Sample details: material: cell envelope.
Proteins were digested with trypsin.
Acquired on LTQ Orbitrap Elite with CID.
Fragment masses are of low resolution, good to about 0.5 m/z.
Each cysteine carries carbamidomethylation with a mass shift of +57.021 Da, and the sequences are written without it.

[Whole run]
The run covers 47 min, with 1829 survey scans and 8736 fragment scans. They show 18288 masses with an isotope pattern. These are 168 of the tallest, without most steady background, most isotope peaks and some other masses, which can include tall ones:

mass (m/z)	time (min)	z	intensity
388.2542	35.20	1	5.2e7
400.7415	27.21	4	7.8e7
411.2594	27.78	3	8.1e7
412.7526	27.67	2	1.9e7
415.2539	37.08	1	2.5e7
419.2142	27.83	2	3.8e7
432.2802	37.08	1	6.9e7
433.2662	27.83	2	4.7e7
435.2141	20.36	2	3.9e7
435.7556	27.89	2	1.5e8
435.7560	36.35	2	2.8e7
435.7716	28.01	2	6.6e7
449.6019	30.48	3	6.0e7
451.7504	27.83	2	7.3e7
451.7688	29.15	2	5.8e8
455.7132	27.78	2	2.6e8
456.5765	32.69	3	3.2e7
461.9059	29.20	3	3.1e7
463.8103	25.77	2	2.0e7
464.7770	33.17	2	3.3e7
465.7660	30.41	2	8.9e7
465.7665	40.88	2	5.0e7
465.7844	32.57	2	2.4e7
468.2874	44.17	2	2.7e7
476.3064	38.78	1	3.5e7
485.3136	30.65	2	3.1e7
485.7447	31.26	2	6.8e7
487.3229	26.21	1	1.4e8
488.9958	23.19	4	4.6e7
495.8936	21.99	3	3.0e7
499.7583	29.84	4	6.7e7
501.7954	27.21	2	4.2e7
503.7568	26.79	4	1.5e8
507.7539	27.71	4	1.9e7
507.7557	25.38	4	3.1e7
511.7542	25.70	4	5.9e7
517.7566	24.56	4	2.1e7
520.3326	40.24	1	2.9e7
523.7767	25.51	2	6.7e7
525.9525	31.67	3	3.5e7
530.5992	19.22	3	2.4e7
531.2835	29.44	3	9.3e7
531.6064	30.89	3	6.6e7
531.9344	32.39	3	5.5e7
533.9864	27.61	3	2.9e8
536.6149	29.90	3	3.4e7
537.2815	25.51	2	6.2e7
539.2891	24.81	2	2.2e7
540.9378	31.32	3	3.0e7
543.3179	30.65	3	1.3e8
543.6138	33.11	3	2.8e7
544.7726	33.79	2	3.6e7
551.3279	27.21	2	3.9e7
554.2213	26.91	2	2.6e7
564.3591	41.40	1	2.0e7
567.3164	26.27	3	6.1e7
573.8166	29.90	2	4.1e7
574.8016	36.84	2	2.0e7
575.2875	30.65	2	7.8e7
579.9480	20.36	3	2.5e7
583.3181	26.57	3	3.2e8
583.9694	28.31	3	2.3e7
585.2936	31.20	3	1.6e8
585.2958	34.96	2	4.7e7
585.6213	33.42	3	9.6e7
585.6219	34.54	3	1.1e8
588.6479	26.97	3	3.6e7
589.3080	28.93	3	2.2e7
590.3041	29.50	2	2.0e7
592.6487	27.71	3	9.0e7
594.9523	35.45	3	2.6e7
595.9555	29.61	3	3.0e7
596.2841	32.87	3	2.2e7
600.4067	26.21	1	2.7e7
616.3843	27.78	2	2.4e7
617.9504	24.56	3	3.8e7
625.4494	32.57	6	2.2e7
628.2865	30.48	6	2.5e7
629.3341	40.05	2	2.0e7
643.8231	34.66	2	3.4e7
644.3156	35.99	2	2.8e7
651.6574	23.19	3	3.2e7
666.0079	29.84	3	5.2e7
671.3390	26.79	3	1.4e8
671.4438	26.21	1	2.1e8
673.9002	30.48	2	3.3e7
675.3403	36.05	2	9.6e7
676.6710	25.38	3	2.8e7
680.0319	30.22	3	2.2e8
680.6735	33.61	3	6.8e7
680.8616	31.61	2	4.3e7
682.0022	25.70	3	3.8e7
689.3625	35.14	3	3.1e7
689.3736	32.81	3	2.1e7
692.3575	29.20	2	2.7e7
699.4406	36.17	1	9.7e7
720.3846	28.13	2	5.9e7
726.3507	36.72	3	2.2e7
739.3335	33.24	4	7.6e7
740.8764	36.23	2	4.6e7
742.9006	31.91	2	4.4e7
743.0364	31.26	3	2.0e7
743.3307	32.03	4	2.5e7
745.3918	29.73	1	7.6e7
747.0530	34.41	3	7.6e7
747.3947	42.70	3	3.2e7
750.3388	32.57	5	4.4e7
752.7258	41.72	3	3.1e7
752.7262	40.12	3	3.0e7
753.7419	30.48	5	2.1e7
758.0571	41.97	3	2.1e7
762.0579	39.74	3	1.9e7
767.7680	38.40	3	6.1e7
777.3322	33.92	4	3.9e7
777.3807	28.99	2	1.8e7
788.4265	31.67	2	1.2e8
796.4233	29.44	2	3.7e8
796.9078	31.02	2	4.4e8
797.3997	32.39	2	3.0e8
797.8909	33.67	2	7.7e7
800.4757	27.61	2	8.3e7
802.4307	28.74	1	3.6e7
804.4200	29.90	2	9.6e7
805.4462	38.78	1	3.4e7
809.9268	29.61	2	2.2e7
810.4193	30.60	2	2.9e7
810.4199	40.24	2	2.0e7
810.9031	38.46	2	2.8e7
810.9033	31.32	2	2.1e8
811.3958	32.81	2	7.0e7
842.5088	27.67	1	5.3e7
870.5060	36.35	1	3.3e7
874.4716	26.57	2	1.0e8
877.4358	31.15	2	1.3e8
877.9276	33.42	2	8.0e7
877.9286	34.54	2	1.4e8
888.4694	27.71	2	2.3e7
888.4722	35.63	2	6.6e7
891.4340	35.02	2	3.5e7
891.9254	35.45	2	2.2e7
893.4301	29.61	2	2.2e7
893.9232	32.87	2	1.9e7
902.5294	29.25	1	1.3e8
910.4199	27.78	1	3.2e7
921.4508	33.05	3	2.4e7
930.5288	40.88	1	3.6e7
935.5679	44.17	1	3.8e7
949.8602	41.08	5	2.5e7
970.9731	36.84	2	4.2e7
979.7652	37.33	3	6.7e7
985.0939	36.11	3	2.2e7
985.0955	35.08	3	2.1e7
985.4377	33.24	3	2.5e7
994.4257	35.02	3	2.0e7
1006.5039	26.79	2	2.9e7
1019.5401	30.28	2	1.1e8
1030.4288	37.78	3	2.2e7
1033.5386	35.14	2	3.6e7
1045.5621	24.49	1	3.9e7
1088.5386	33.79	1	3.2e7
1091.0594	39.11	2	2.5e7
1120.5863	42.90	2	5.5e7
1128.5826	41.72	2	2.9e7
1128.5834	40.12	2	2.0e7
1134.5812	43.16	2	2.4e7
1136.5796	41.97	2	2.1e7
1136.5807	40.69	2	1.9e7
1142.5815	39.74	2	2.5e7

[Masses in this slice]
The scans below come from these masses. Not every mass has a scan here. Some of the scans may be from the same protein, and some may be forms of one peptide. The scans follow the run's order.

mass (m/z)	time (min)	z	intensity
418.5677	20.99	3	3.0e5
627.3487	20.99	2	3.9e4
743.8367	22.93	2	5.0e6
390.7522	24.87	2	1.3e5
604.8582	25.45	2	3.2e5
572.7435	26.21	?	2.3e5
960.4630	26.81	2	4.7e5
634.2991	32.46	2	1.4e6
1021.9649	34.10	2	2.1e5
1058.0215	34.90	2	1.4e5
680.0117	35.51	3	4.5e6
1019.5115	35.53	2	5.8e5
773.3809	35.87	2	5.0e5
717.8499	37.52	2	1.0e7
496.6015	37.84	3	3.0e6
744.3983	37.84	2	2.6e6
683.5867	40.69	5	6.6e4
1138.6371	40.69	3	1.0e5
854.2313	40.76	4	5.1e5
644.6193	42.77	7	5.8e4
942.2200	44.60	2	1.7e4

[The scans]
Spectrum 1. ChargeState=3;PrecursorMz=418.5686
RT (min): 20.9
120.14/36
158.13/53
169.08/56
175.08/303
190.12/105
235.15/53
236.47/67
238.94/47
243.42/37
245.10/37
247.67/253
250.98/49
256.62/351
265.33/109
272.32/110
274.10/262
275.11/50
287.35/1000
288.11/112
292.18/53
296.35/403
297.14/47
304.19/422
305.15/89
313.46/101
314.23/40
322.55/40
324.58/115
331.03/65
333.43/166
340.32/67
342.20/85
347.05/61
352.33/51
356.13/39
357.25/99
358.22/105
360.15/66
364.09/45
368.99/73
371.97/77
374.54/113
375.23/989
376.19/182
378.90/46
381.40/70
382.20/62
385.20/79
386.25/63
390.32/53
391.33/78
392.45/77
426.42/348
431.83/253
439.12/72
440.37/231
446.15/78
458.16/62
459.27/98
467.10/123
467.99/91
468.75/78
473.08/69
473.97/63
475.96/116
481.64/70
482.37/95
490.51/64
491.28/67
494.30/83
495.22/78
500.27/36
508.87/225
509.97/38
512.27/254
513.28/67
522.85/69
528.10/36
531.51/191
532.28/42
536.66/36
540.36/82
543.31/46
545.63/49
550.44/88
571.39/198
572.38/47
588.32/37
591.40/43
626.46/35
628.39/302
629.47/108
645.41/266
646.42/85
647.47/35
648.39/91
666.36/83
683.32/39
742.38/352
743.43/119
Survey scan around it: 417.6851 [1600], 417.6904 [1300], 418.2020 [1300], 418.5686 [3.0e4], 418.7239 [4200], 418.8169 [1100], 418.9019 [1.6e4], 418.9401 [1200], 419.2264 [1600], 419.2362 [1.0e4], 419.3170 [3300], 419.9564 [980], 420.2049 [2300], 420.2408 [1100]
Top candidate: FRVPAGNHTVR
Confidence in the match: near certain, 99%
Peak labels: y1 at 175.08, y4++ at 256.62, y2 at 274.10, b2 at 304.19, y6++ at 342.20, y3-H2O at 357.25, y3-NH3 at 358.22, y3 at 375.23, y3 iso1 at 376.19, b3-H2O at 385.20, y8++ at 426.42, b8++ at 440.37, y9++ at 475.96, y4-H2O at 494.30, b4 at 500.27, y4 at 512.27, y4 iso1 at 513.28, b10++ at 540.36, b5 at 571.39, b5 iso1 at 572.38, b6 at 628.39, b6 iso1 at 629.47, y6-NH3 at 666.36, y6 at 683.32, b7 at 742.38, b7 iso1 at 743.43

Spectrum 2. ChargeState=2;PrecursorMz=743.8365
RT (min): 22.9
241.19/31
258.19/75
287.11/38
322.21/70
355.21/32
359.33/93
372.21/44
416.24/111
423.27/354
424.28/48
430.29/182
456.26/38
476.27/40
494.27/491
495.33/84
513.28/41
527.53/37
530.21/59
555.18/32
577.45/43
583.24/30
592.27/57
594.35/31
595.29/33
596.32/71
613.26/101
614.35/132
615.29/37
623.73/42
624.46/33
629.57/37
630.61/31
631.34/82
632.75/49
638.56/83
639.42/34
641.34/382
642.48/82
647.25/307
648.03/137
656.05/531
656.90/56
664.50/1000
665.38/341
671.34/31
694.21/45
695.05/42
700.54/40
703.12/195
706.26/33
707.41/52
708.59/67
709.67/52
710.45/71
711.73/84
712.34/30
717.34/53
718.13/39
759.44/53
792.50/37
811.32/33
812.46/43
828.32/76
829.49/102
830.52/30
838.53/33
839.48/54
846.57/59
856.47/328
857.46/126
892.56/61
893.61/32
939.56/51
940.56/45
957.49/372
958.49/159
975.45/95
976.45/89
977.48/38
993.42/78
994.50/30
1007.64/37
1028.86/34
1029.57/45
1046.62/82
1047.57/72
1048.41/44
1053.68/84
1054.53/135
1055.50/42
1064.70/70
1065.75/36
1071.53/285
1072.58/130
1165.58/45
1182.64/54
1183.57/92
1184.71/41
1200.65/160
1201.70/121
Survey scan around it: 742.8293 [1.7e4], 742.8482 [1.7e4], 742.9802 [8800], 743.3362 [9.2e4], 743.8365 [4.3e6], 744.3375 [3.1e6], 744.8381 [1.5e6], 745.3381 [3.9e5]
Top candidate: SAQENTQSFATM(+15.99)R
Confidence in the match: near certain, 99%
Peak labels: b3 at 287.11, y2 at 322.21, b4 at 416.24, y3 at 423.27, y3 iso1 at 424.28, y4-H2O at 476.27, y4 at 494.27, y4 iso1 at 495.33, b5-NH3 at 513.28, b5 at 530.21, b6-H2O at 613.26, b6-NH3 at 614.35, b6-NH3 iso1 at 615.29, b6 at 631.34, y5 at 641.34, y5 iso1 at 642.48, y11-H2O++ at 656.05, y6-H2O at 710.45, b7 at 759.44, b8-H2O at 828.32, y7-H2O at 838.53, y7-NH3 at 839.48, y7 at 856.47, y7 iso1 at 857.46, y8-H2O at 939.56, y8 at 957.49, y8 iso1 at 958.49, b9-H2O at 975.45, b9 at 993.42, b9 iso1 at 994.50, y9-NH3 at 1054.53, y9-NH3 iso1 at 1055.50, y9 at 1071.53, y9 iso1 at 1072.58, b11 at 1165.58, y10-H2O at 1182.64, y10-NH3 at 1183.57, y10-NH3 iso1 at 1184.71, y10 at 1200.65, y10 iso1 at 1201.70

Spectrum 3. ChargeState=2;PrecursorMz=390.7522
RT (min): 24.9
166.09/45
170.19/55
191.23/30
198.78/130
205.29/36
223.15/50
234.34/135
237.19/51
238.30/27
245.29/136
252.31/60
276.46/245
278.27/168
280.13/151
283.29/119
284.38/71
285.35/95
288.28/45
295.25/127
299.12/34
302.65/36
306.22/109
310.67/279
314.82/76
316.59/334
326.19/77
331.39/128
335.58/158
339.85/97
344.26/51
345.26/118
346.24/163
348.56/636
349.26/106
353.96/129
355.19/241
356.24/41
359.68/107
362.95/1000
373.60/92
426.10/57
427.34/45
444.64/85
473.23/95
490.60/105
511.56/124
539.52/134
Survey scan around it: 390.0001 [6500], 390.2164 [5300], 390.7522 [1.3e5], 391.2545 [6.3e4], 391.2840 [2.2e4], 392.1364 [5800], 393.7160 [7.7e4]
Top candidate: unassigned

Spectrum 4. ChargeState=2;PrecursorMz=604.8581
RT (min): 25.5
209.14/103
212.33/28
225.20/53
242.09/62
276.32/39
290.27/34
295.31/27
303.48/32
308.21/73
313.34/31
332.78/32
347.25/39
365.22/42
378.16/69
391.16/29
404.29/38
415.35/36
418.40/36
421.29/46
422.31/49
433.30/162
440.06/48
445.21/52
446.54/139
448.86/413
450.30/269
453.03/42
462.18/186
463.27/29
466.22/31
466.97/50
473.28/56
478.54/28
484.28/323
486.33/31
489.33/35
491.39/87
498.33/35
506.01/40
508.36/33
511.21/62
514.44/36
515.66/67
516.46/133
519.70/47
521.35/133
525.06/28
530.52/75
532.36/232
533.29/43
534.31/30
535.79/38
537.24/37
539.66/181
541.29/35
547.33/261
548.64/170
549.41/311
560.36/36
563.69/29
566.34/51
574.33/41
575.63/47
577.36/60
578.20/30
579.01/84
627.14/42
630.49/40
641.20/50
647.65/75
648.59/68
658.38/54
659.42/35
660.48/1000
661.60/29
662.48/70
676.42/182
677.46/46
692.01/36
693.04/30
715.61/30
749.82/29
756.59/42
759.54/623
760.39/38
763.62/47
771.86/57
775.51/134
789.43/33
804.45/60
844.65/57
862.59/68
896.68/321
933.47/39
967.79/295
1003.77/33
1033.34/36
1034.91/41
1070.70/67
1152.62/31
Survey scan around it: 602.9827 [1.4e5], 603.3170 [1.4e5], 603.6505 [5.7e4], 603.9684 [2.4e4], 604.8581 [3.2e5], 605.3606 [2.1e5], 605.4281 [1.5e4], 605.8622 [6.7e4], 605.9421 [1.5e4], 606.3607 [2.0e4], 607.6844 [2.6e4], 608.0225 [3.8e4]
Top candidate: LQAHVLTVATR
Confidence in the match: near certain, 99%
Peak labels: b2-NH3 at 225.20, y2 at 276.32, b3-H2O at 295.31, b3 at 313.34, y3 at 347.25, a4 at 422.31, b4-NH3 at 433.30, y4 at 446.54, y8++ at 448.86, b4 at 450.30, y9++ at 484.28, a5 at 521.35, b5-NH3 at 532.36, b5-NH3 iso1 at 533.29, y5 at 547.33, y10++ at 548.64, b5 at 549.41, y6 at 660.48, y6 iso1 at 661.60, b6 at 662.48, y7 at 759.54, y7 iso1 at 760.39, b7 at 763.62, b8-H2O at 844.65, b8 at 862.59, y8 at 896.68, y9 at 967.79

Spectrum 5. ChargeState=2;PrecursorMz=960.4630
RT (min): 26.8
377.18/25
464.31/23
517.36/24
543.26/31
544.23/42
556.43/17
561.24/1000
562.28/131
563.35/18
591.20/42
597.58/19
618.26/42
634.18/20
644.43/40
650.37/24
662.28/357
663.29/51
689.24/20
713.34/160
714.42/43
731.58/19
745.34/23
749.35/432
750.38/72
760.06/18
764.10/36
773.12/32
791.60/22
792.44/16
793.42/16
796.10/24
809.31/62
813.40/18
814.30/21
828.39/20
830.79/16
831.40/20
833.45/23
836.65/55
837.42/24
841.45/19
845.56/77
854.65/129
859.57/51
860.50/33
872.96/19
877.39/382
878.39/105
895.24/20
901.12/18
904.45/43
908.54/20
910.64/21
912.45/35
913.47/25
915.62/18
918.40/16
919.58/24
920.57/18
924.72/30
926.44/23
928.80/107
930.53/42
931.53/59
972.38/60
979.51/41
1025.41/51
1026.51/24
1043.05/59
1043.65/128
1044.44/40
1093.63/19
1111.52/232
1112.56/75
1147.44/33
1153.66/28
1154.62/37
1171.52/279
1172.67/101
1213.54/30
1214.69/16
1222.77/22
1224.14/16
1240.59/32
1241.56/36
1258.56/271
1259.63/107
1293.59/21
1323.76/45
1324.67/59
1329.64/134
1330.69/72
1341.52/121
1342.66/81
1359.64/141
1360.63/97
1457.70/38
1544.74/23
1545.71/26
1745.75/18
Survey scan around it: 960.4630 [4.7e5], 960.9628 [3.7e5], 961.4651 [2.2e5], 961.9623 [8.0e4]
Top candidate: VIYSQAM(+15.99)YAQSTPSTTR
Confidence in the match: near certain, 99%
Peak labels: y3 at 377.18, y4 at 464.31, y5-H2O at 543.26, y5-NH3 at 544.23, y5 at 561.24, y5 iso1 at 562.28, b5 at 591.20, y6 or b6 at 662.28, y7 at 749.35, y7 iso1 at 750.38, b7 at 809.31, y15++ at 854.65, y8 at 877.39, y8 iso1 at 878.39, y9-H2O at 930.53, y9-NH3 at 931.53, b8 at 972.38, b9-H2O at 1025.41, b9 at 1043.65, y10 at 1111.52, y10 iso1 at 1112.56, b10-H2O at 1153.66, b10 at 1171.52, b10 iso1 at 1172.67, y11 or b11 at 1258.56, y12 at 1329.64, y12 iso1 at 1330.69, b12-H2O at 1341.52, b12-H2O iso1 at 1342.66, b12 at 1359.64, b12 iso1 at 1360.63, y13 at 1457.70, y14 at 1544.74, y14 iso1 at 1545.71, b16 at 1745.75

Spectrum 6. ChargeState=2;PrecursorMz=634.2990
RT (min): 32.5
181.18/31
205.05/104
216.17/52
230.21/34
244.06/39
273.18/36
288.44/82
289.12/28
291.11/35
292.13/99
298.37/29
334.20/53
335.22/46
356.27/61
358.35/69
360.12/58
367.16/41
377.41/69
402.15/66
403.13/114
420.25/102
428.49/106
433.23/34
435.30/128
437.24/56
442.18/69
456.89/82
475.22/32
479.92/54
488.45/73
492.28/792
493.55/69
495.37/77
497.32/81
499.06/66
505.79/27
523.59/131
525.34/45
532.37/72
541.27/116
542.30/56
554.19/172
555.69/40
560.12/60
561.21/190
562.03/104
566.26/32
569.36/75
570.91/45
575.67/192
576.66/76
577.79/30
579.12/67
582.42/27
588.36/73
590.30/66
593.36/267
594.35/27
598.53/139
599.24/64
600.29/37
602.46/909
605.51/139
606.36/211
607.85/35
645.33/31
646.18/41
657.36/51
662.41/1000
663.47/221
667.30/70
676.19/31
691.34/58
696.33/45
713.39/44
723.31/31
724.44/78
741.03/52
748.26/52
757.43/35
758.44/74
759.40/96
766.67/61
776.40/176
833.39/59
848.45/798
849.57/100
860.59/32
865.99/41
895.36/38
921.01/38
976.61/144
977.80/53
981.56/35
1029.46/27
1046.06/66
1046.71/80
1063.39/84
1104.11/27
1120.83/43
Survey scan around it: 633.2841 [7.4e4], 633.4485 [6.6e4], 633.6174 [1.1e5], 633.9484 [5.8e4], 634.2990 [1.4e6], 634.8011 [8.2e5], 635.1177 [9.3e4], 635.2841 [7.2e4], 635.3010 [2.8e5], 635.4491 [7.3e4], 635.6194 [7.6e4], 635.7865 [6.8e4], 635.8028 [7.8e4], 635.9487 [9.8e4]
Top candidate: M(+15.99)GSQWGLGM(+15.99)LR
Confidence in the match: near certain, 99%
Peak labels: b2 at 205.05, y2 at 288.44, b3 at 292.13, b4-H2O at 402.15, b4-NH3 at 403.13, b4 at 420.25, y3 at 435.30, y4 at 492.28, y5 at 605.51, b5 at 606.36, y6 at 662.41, y6 iso1 at 663.47, b7-H2O at 758.44, b7-NH3 at 759.40, b7 at 776.40, b8 at 833.39, y7 at 848.45, y7 iso1 at 849.57, y8 at 976.61, y8 iso1 at 977.80

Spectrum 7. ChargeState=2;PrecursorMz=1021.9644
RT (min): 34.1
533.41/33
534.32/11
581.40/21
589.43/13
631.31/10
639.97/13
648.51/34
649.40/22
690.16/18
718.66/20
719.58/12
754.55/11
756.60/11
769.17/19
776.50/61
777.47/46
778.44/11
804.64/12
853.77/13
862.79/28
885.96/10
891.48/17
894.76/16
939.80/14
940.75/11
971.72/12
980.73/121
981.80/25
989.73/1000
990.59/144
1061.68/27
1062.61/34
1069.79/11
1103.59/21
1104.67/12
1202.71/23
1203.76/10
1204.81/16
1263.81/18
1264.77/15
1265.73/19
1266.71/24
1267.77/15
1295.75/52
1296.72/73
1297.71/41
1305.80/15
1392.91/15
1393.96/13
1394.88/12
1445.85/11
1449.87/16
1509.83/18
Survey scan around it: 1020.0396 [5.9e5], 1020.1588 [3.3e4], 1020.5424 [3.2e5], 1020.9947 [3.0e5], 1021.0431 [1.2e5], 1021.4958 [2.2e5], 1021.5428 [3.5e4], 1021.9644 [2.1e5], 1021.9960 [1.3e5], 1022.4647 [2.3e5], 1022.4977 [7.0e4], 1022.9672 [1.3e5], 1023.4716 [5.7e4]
Top candidate: WEYDGSTTNGQNTGFIPR
Confidence in the match: near certain, 99%
Peak labels: y9 at 989.73, y9 iso1 at 990.59, y10 at 1103.59, y10 iso1 at 1104.67

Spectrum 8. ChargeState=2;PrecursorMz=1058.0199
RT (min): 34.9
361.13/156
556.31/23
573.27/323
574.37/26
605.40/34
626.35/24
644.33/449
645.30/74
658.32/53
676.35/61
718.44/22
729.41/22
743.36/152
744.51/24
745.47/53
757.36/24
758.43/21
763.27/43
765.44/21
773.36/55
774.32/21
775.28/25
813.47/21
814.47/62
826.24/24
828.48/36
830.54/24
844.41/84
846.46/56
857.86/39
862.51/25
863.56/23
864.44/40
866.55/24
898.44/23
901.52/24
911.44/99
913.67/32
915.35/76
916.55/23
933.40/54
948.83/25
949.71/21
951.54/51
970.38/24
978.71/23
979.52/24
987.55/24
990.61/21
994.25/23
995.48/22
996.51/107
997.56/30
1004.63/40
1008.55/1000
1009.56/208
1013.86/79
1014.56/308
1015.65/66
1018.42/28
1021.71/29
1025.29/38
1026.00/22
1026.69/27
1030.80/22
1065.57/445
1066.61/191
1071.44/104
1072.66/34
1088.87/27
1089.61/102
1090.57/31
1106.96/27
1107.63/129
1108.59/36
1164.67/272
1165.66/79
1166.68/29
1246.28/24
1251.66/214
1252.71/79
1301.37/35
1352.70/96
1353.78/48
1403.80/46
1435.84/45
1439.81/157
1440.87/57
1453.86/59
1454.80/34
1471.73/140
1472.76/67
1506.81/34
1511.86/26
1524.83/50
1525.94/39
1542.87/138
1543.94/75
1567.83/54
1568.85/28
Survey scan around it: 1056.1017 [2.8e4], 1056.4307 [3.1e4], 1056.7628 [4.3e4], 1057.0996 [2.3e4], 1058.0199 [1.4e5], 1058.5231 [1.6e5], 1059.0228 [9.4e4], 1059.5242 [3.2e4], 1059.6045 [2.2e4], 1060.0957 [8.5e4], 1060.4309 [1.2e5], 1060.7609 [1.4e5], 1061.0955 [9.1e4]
Top candidate: ALTDFGASTSVGPPAVAPDGER
Confidence in the match: near certain, 99%
Peak labels: y3 at 361.13, y5-NH3 at 556.31, y5 at 573.27, y5 iso1 at 574.37, b6 at 605.40, y6 at 644.33, y6 iso1 at 645.30, b7-H2O at 658.32, b7 at 676.35, y7 at 743.36, y7 iso1 at 744.51, b8-H2O at 745.47, y8 at 814.47, b9-H2O at 846.46, b9 at 864.44, y9 at 911.44, b10-H2O at 933.40, b10 at 951.54, y10-H2O at 990.61, y10 at 1008.55, y10 iso1 at 1009.56, y11 at 1065.57, y11 iso1 at 1066.61, b12-H2O at 1089.61, b12-H2O iso1 at 1090.57, b12 at 1107.63, b12 iso1 at 1108.59, y12 at 1164.67, y12 iso1 at 1165.66, y13 at 1251.66, y13 iso1 at 1252.71, y14 at 1352.70, y14 iso1 at 1353.78, y15 at 1439.81, y15 iso1 at 1440.87, b16 at 1471.73, b16 iso1 at 1472.76, b17-H2O at 1524.83, b17-H2O iso1 at 1525.94, b17 at 1542.87, b17 iso1 at 1543.94, y17 at 1567.83, y17 iso1 at 1568.85

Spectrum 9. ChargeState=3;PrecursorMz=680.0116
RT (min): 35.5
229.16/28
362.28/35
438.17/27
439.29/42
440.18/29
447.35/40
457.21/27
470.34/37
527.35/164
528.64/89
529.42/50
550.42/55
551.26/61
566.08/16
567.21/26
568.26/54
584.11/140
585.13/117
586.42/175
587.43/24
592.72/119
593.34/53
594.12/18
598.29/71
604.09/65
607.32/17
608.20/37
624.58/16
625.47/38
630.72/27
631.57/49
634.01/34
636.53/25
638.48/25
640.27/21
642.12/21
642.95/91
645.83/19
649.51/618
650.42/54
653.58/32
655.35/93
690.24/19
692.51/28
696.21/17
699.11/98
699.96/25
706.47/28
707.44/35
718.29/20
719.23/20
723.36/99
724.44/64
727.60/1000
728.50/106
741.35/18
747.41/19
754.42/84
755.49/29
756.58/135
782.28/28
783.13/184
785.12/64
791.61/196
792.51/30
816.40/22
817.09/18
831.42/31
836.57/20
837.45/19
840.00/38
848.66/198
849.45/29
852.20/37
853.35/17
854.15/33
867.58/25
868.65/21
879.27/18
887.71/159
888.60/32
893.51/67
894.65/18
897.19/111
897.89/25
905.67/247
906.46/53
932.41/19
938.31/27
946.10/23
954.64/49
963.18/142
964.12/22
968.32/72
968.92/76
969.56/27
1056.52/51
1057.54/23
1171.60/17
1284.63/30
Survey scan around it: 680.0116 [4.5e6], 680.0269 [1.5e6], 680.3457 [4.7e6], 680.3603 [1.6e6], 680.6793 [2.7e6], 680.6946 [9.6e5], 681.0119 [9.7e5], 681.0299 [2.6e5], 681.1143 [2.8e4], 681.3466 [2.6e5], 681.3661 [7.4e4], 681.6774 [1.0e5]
Top candidate: LDNNQGVLQYGLHFTYR
Confidence in the match: near certain, 99%
Peak labels: b2 at 229.16, b4 at 457.21, y8++ at 528.64, b5-H2O at 567.21, y9-H2O++ or y9-NH3++ at 584.11, y4 at 586.42, y4 iso1 at 587.43, y9++ or b11-H2O++ at 592.72, y10++ at 649.51, y11++ at 699.11, y5 at 723.36, y12++ at 727.60, y13++ or b14-H2O++ at 791.61, y14++ at 848.66, y7 at 893.51, y7 iso1 at 894.65, y15++ at 905.67, y16++ at 963.18, y8 at 1056.52, y8 iso1 at 1057.54

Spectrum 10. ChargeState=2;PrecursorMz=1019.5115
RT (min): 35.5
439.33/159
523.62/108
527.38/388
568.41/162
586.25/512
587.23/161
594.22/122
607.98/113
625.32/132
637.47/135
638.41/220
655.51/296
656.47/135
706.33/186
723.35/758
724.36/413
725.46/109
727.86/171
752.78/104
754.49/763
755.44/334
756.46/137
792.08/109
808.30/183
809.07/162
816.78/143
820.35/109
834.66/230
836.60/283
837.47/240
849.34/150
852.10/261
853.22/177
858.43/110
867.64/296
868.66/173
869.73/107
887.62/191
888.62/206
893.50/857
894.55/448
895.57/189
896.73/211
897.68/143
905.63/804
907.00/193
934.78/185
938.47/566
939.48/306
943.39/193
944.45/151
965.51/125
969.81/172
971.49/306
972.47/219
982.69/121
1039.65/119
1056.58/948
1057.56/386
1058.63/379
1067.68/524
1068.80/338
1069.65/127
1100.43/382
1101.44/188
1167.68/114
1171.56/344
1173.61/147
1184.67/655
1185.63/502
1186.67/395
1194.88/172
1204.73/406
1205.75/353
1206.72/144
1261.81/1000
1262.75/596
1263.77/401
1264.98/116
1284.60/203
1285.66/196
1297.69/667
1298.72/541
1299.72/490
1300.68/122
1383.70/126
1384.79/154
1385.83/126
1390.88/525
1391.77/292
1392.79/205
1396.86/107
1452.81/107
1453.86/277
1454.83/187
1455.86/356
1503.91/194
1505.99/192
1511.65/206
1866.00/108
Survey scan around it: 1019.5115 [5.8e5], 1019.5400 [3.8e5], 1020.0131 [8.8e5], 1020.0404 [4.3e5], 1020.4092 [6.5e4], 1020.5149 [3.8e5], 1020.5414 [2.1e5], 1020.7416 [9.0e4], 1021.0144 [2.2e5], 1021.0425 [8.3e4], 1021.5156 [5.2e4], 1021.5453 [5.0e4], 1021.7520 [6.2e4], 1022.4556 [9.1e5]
The same neutral mass as scan 9, in a different charge state and at about the same time. The peaks in common include that scan's y4, y5, y7, y8 and y15++.
Top candidate: LDNNQGVLQYGLHFTYR
Confidence in the match: near certain, 99%
Peak labels: y3 at 439.33, y4-H2O or b5-NH3 at 568.41, y4 at 586.25, y4 iso1 at 587.23, b6-NH3 at 625.32, y5-NH3 at 706.33, y5 at 723.35, y5 iso1 at 724.36, y6 or b8-H2O at 836.60, y7 at 893.50, y7 iso1 at 894.55, y15++ at 905.63, b9-NH3 at 965.51, y8 at 1056.58, y8 iso1 at 1057.56, y9 at 1184.67, y9 iso1 at 1185.63, y10 at 1297.69, y10 iso1 at 1298.72, y11 at 1396.86, b13 at 1452.81, y12 at 1453.86, y12 iso1 at 1454.83

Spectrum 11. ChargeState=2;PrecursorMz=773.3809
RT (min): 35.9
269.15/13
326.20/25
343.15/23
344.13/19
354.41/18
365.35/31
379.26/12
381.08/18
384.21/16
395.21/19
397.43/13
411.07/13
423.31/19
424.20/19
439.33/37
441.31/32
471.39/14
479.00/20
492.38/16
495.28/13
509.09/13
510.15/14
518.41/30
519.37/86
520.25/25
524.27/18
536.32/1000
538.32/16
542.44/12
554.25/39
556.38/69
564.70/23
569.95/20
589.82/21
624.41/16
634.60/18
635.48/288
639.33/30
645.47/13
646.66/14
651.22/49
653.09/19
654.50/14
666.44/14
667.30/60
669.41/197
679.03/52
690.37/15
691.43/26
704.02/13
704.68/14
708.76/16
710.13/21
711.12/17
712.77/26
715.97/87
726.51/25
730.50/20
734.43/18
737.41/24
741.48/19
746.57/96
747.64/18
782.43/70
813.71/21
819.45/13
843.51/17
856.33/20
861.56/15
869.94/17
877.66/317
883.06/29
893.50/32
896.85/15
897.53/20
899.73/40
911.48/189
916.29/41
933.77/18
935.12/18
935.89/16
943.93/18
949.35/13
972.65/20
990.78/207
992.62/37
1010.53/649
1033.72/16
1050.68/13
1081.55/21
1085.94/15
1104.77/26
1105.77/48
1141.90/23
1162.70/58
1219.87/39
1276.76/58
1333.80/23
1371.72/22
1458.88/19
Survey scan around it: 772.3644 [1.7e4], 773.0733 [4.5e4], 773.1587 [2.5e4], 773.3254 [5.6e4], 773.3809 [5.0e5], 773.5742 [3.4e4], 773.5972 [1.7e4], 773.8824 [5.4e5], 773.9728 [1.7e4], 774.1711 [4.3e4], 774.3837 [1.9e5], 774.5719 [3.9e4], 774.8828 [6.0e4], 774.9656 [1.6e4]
Top candidate: DPGGGGDLIEVPTYR
Confidence in the match: near certain, 99%
Peak labels: y3 at 439.33, b6 at 441.31, y4-H2O at 518.41, y4-NH3 at 519.37, y4-NH3 iso1 at 520.25, y4 at 536.32, b7 at 556.38, y5 at 635.48, b8 at 669.41, y14++ at 715.97, y6-H2O at 746.57, y6-H2O iso1 at 747.64, b9 at 782.43, y7 at 877.66, b10-H2O at 893.50, b10 at 911.48, y8 at 990.78, b11-H2O at 992.62, b11 at 1010.53, y9 at 1105.77, y10 at 1162.70, y11 at 1219.87, y12 at 1276.76, y13 at 1333.80, b14 at 1371.72

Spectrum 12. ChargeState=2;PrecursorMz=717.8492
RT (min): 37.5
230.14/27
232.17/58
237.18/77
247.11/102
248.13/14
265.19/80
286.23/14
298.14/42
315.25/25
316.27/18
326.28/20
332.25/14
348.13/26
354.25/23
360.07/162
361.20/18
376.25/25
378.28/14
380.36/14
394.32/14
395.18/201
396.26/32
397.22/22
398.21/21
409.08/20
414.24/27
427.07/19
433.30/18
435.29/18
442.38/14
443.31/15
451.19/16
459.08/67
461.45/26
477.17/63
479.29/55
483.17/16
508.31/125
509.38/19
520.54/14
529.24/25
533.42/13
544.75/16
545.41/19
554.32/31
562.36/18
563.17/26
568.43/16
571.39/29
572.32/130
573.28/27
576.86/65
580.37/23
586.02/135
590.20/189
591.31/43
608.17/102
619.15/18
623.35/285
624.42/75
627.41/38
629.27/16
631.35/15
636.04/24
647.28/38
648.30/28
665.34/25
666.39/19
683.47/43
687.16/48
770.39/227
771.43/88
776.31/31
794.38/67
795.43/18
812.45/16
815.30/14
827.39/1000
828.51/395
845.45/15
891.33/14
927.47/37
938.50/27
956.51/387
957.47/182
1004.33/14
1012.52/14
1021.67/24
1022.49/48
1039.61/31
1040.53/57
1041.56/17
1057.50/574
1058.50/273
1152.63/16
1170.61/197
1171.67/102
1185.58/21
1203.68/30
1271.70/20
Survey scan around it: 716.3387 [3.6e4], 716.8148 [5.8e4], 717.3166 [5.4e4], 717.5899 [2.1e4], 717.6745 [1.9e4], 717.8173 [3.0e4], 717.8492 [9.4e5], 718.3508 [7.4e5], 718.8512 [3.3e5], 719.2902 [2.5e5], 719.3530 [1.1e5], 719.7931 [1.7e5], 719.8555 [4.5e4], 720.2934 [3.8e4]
Top candidate: YTITEGFDIYGR
Confidence in the match: near certain, 99%
Peak labels: y2 at 232.17, a2 at 237.18, b2-H2O at 247.11, b2 at 265.19, b3-H2O at 360.07, b3-H2O iso1 at 361.20, y3 at 395.18, y3 iso1 at 396.26, y7++ at 414.24, b4 at 479.29, y4 at 508.31, y4 iso1 at 509.38, y9++ at 529.24, a5 at 580.37, y10++ at 586.02, b5-H2O at 590.20, b5 at 608.17, y5 at 623.35, y5 iso1 at 624.42, b6-H2O at 647.28, b6 at 665.34, y6 at 770.39, y6 iso1 at 771.43, b7-H2O at 794.38, b7-H2O iso1 at 795.43, y7 at 827.39, y7 iso1 at 828.51, b8 at 927.47, y8-H2O at 938.50, y8 at 956.51, y8 iso1 at 957.47, b9-H2O at 1022.49, b9 at 1040.53, b9 iso1 at 1041.56, y9 at 1057.50, y9 iso1 at 1058.50, y10 at 1170.61, y10 iso1 at 1171.67, b10-H2O at 1185.58, b10 at 1203.68, y11 at 1271.70

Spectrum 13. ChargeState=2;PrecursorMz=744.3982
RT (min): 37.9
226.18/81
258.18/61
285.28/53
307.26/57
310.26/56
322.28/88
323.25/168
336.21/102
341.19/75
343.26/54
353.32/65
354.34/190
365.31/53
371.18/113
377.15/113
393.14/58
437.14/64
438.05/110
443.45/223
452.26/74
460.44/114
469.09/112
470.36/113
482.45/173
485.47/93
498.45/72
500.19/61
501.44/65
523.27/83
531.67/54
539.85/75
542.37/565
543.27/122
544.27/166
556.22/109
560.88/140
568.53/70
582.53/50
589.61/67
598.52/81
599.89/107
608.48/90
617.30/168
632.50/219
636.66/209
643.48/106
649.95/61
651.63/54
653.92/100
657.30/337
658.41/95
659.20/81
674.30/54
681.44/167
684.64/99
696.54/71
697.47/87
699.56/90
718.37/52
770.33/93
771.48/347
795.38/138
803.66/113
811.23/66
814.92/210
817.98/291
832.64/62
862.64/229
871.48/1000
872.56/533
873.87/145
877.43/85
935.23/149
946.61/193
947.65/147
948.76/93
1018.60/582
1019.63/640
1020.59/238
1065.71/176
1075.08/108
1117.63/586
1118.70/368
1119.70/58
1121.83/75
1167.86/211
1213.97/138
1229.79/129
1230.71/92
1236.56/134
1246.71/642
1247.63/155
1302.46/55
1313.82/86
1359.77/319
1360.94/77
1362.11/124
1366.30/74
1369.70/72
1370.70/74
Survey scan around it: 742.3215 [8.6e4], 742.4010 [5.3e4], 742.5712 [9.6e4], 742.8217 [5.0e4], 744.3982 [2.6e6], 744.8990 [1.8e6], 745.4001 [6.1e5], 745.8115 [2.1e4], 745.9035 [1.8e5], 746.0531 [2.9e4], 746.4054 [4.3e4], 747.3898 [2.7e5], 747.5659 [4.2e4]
Top candidate: KLEVFTLDGYFR
Confidence in the match: near certain, 99%
Peak labels: y2 at 322.28, a3 at 343.26, b3-H2O at 353.32, b3-NH3 at 354.34, b3 at 371.18, b4-H2O at 452.26, b4 at 470.36, y4 at 542.37, y4 iso1 at 543.27, b5 at 617.30, y5 at 657.30, y5 iso1 at 658.41, b6 at 718.37, y6 at 770.33, y7 at 871.48, y7 iso1 at 872.56, b8 at 946.61, b8 iso1 at 947.65, y8 at 1018.60, y9 at 1117.63, y9 iso1 at 1118.70, y10 at 1246.71, y10 iso1 at 1247.63, b11 at 1313.82, y11 at 1359.77, y11 iso1 at 1360.94

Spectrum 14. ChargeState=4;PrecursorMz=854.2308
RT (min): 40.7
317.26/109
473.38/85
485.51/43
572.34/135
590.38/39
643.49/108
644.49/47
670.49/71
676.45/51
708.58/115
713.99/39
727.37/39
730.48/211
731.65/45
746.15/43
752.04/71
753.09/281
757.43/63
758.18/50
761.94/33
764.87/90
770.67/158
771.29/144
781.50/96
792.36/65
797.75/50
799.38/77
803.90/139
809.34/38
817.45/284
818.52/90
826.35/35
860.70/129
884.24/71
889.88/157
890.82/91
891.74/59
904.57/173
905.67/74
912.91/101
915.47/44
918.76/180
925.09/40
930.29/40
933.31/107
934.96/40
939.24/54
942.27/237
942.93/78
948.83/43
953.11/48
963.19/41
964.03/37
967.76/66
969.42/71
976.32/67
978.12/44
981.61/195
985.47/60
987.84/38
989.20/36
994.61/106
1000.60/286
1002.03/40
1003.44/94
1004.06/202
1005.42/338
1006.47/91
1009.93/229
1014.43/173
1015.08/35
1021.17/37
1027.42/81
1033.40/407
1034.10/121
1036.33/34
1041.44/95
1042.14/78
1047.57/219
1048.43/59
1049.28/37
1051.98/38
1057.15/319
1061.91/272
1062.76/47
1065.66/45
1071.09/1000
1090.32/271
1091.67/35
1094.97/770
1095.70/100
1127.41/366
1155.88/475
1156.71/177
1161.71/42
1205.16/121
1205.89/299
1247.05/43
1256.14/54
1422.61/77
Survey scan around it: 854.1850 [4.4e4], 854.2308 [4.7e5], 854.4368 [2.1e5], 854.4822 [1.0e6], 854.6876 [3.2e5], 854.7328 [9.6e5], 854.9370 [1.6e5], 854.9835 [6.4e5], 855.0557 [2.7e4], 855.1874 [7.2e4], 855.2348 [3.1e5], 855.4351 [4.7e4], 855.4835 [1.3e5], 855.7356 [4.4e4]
Top candidate: VELLTAGTTARHGIYALTGTIIGVTSSSAVGVAVK
Confidence in the match: near certain, 99%
Peak labels: y3 at 317.26, y5 at 473.38, y6 at 572.34, y7 at 643.49, y7 iso1 at 644.49, y8 at 730.48, y8 iso1 at 731.65, b24+++ at 803.90, y9 at 817.45, y9 iso1 at 818.52, y10 at 904.57, y10 iso1 at 905.67, b31+++ at 1000.60, y11 at 1005.42, y11 iso1 at 1006.47, b20++ at 1014.43, b32+++ at 1033.40, b33+++ at 1057.15, b34+++ at 1090.32, b11-H2O at 1095.70, b22++ at 1127.41, b23++ at 1155.88, y13 at 1161.71, b24++ at 1205.16

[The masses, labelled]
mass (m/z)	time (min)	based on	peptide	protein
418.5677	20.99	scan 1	FRVPAGNHTVR	Lipoprotein (Q1D0K2)
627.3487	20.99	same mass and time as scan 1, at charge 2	FRVPAGNHTVR	Lipoprotein (Q1D0K2)
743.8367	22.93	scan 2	SAQENTQSFATM(+15.99)R	TIGR04551 family protein (Q1CZV5)
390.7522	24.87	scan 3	not assigned	-
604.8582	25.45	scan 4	LQAHVLTVATR	Uncharacterized protein (Q1D4R7)
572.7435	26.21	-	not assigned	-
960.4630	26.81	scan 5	VIYSQAM(+15.99)YAQSTPSTTR	TIGR04551 family protein (Q1CZV5)
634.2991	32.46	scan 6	M(+15.99)GSQWGLGM(+15.99)LR	TIGR04551 family protein (Q1CZV5)
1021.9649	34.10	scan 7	WEYDGSTTNGQNTGFIPR	TIGR04551 family protein (Q1CZV5)
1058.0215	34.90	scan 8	ALTDFGASTSVGPPAVAPDGER	Uncharacterized protein (Q1D4R7)
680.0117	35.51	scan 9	LDNNQGVLQYGLHFTYR	TIGR04551 family protein (Q1CZV5)
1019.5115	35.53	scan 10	LDNNQGVLQYGLHFTYR	TIGR04551 family protein (Q1CZV5)
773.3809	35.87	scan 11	DPGGGGDLIEVPTYR	Lipoprotein (Q1D0K2)
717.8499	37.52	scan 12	YTITEGFDIYGR	TIGR04551 family protein (Q1CZV5)
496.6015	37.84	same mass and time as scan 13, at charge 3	KLEVFTLDGYFR	TIGR04551 family protein (Q1CZV5)
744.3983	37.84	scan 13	KLEVFTLDGYFR	TIGR04551 family protein (Q1CZV5)
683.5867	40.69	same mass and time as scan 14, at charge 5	VELLTAGTTARHGIYALTGTIIGVTSSSAVGVAVK	Lipoprotein (Q1CXN6)
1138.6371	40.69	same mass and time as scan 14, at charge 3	VELLTAGTTARHGIYALTGTIIGVTSSSAVGVAVK	Lipoprotein (Q1CXN6)
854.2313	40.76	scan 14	VELLTAGTTARHGIYALTGTIIGVTSSSAVGVAVK	Lipoprotein (Q1CXN6)
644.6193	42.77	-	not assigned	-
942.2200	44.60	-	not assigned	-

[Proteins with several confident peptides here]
- Scans 1 and 11: 2 peptides of Lipoprotein (MXAN_5683, Q1D0K2, Myxococcus xanthus). These scans cover residues 269-283 and 381-391 of its 418 residues.
- Scans 2, 5, 6, 7, 9, 10, 12 and 13: 7 peptides of TIGR04551 family protein (MXAN_5931, Q1CZV5, Myxococcus xanthus). These scans cover residues 168-179, 205-217, 299-309, 388-404, 408-425 and 584-612 of its 671 residues.
- Scans 4 and 8: 2 peptides of Uncharacterized protein (MXAN_4181, Q1D4R7, Myxococcus xanthus). These scans cover residues 467-488 and 541-551 of its 1138 residues.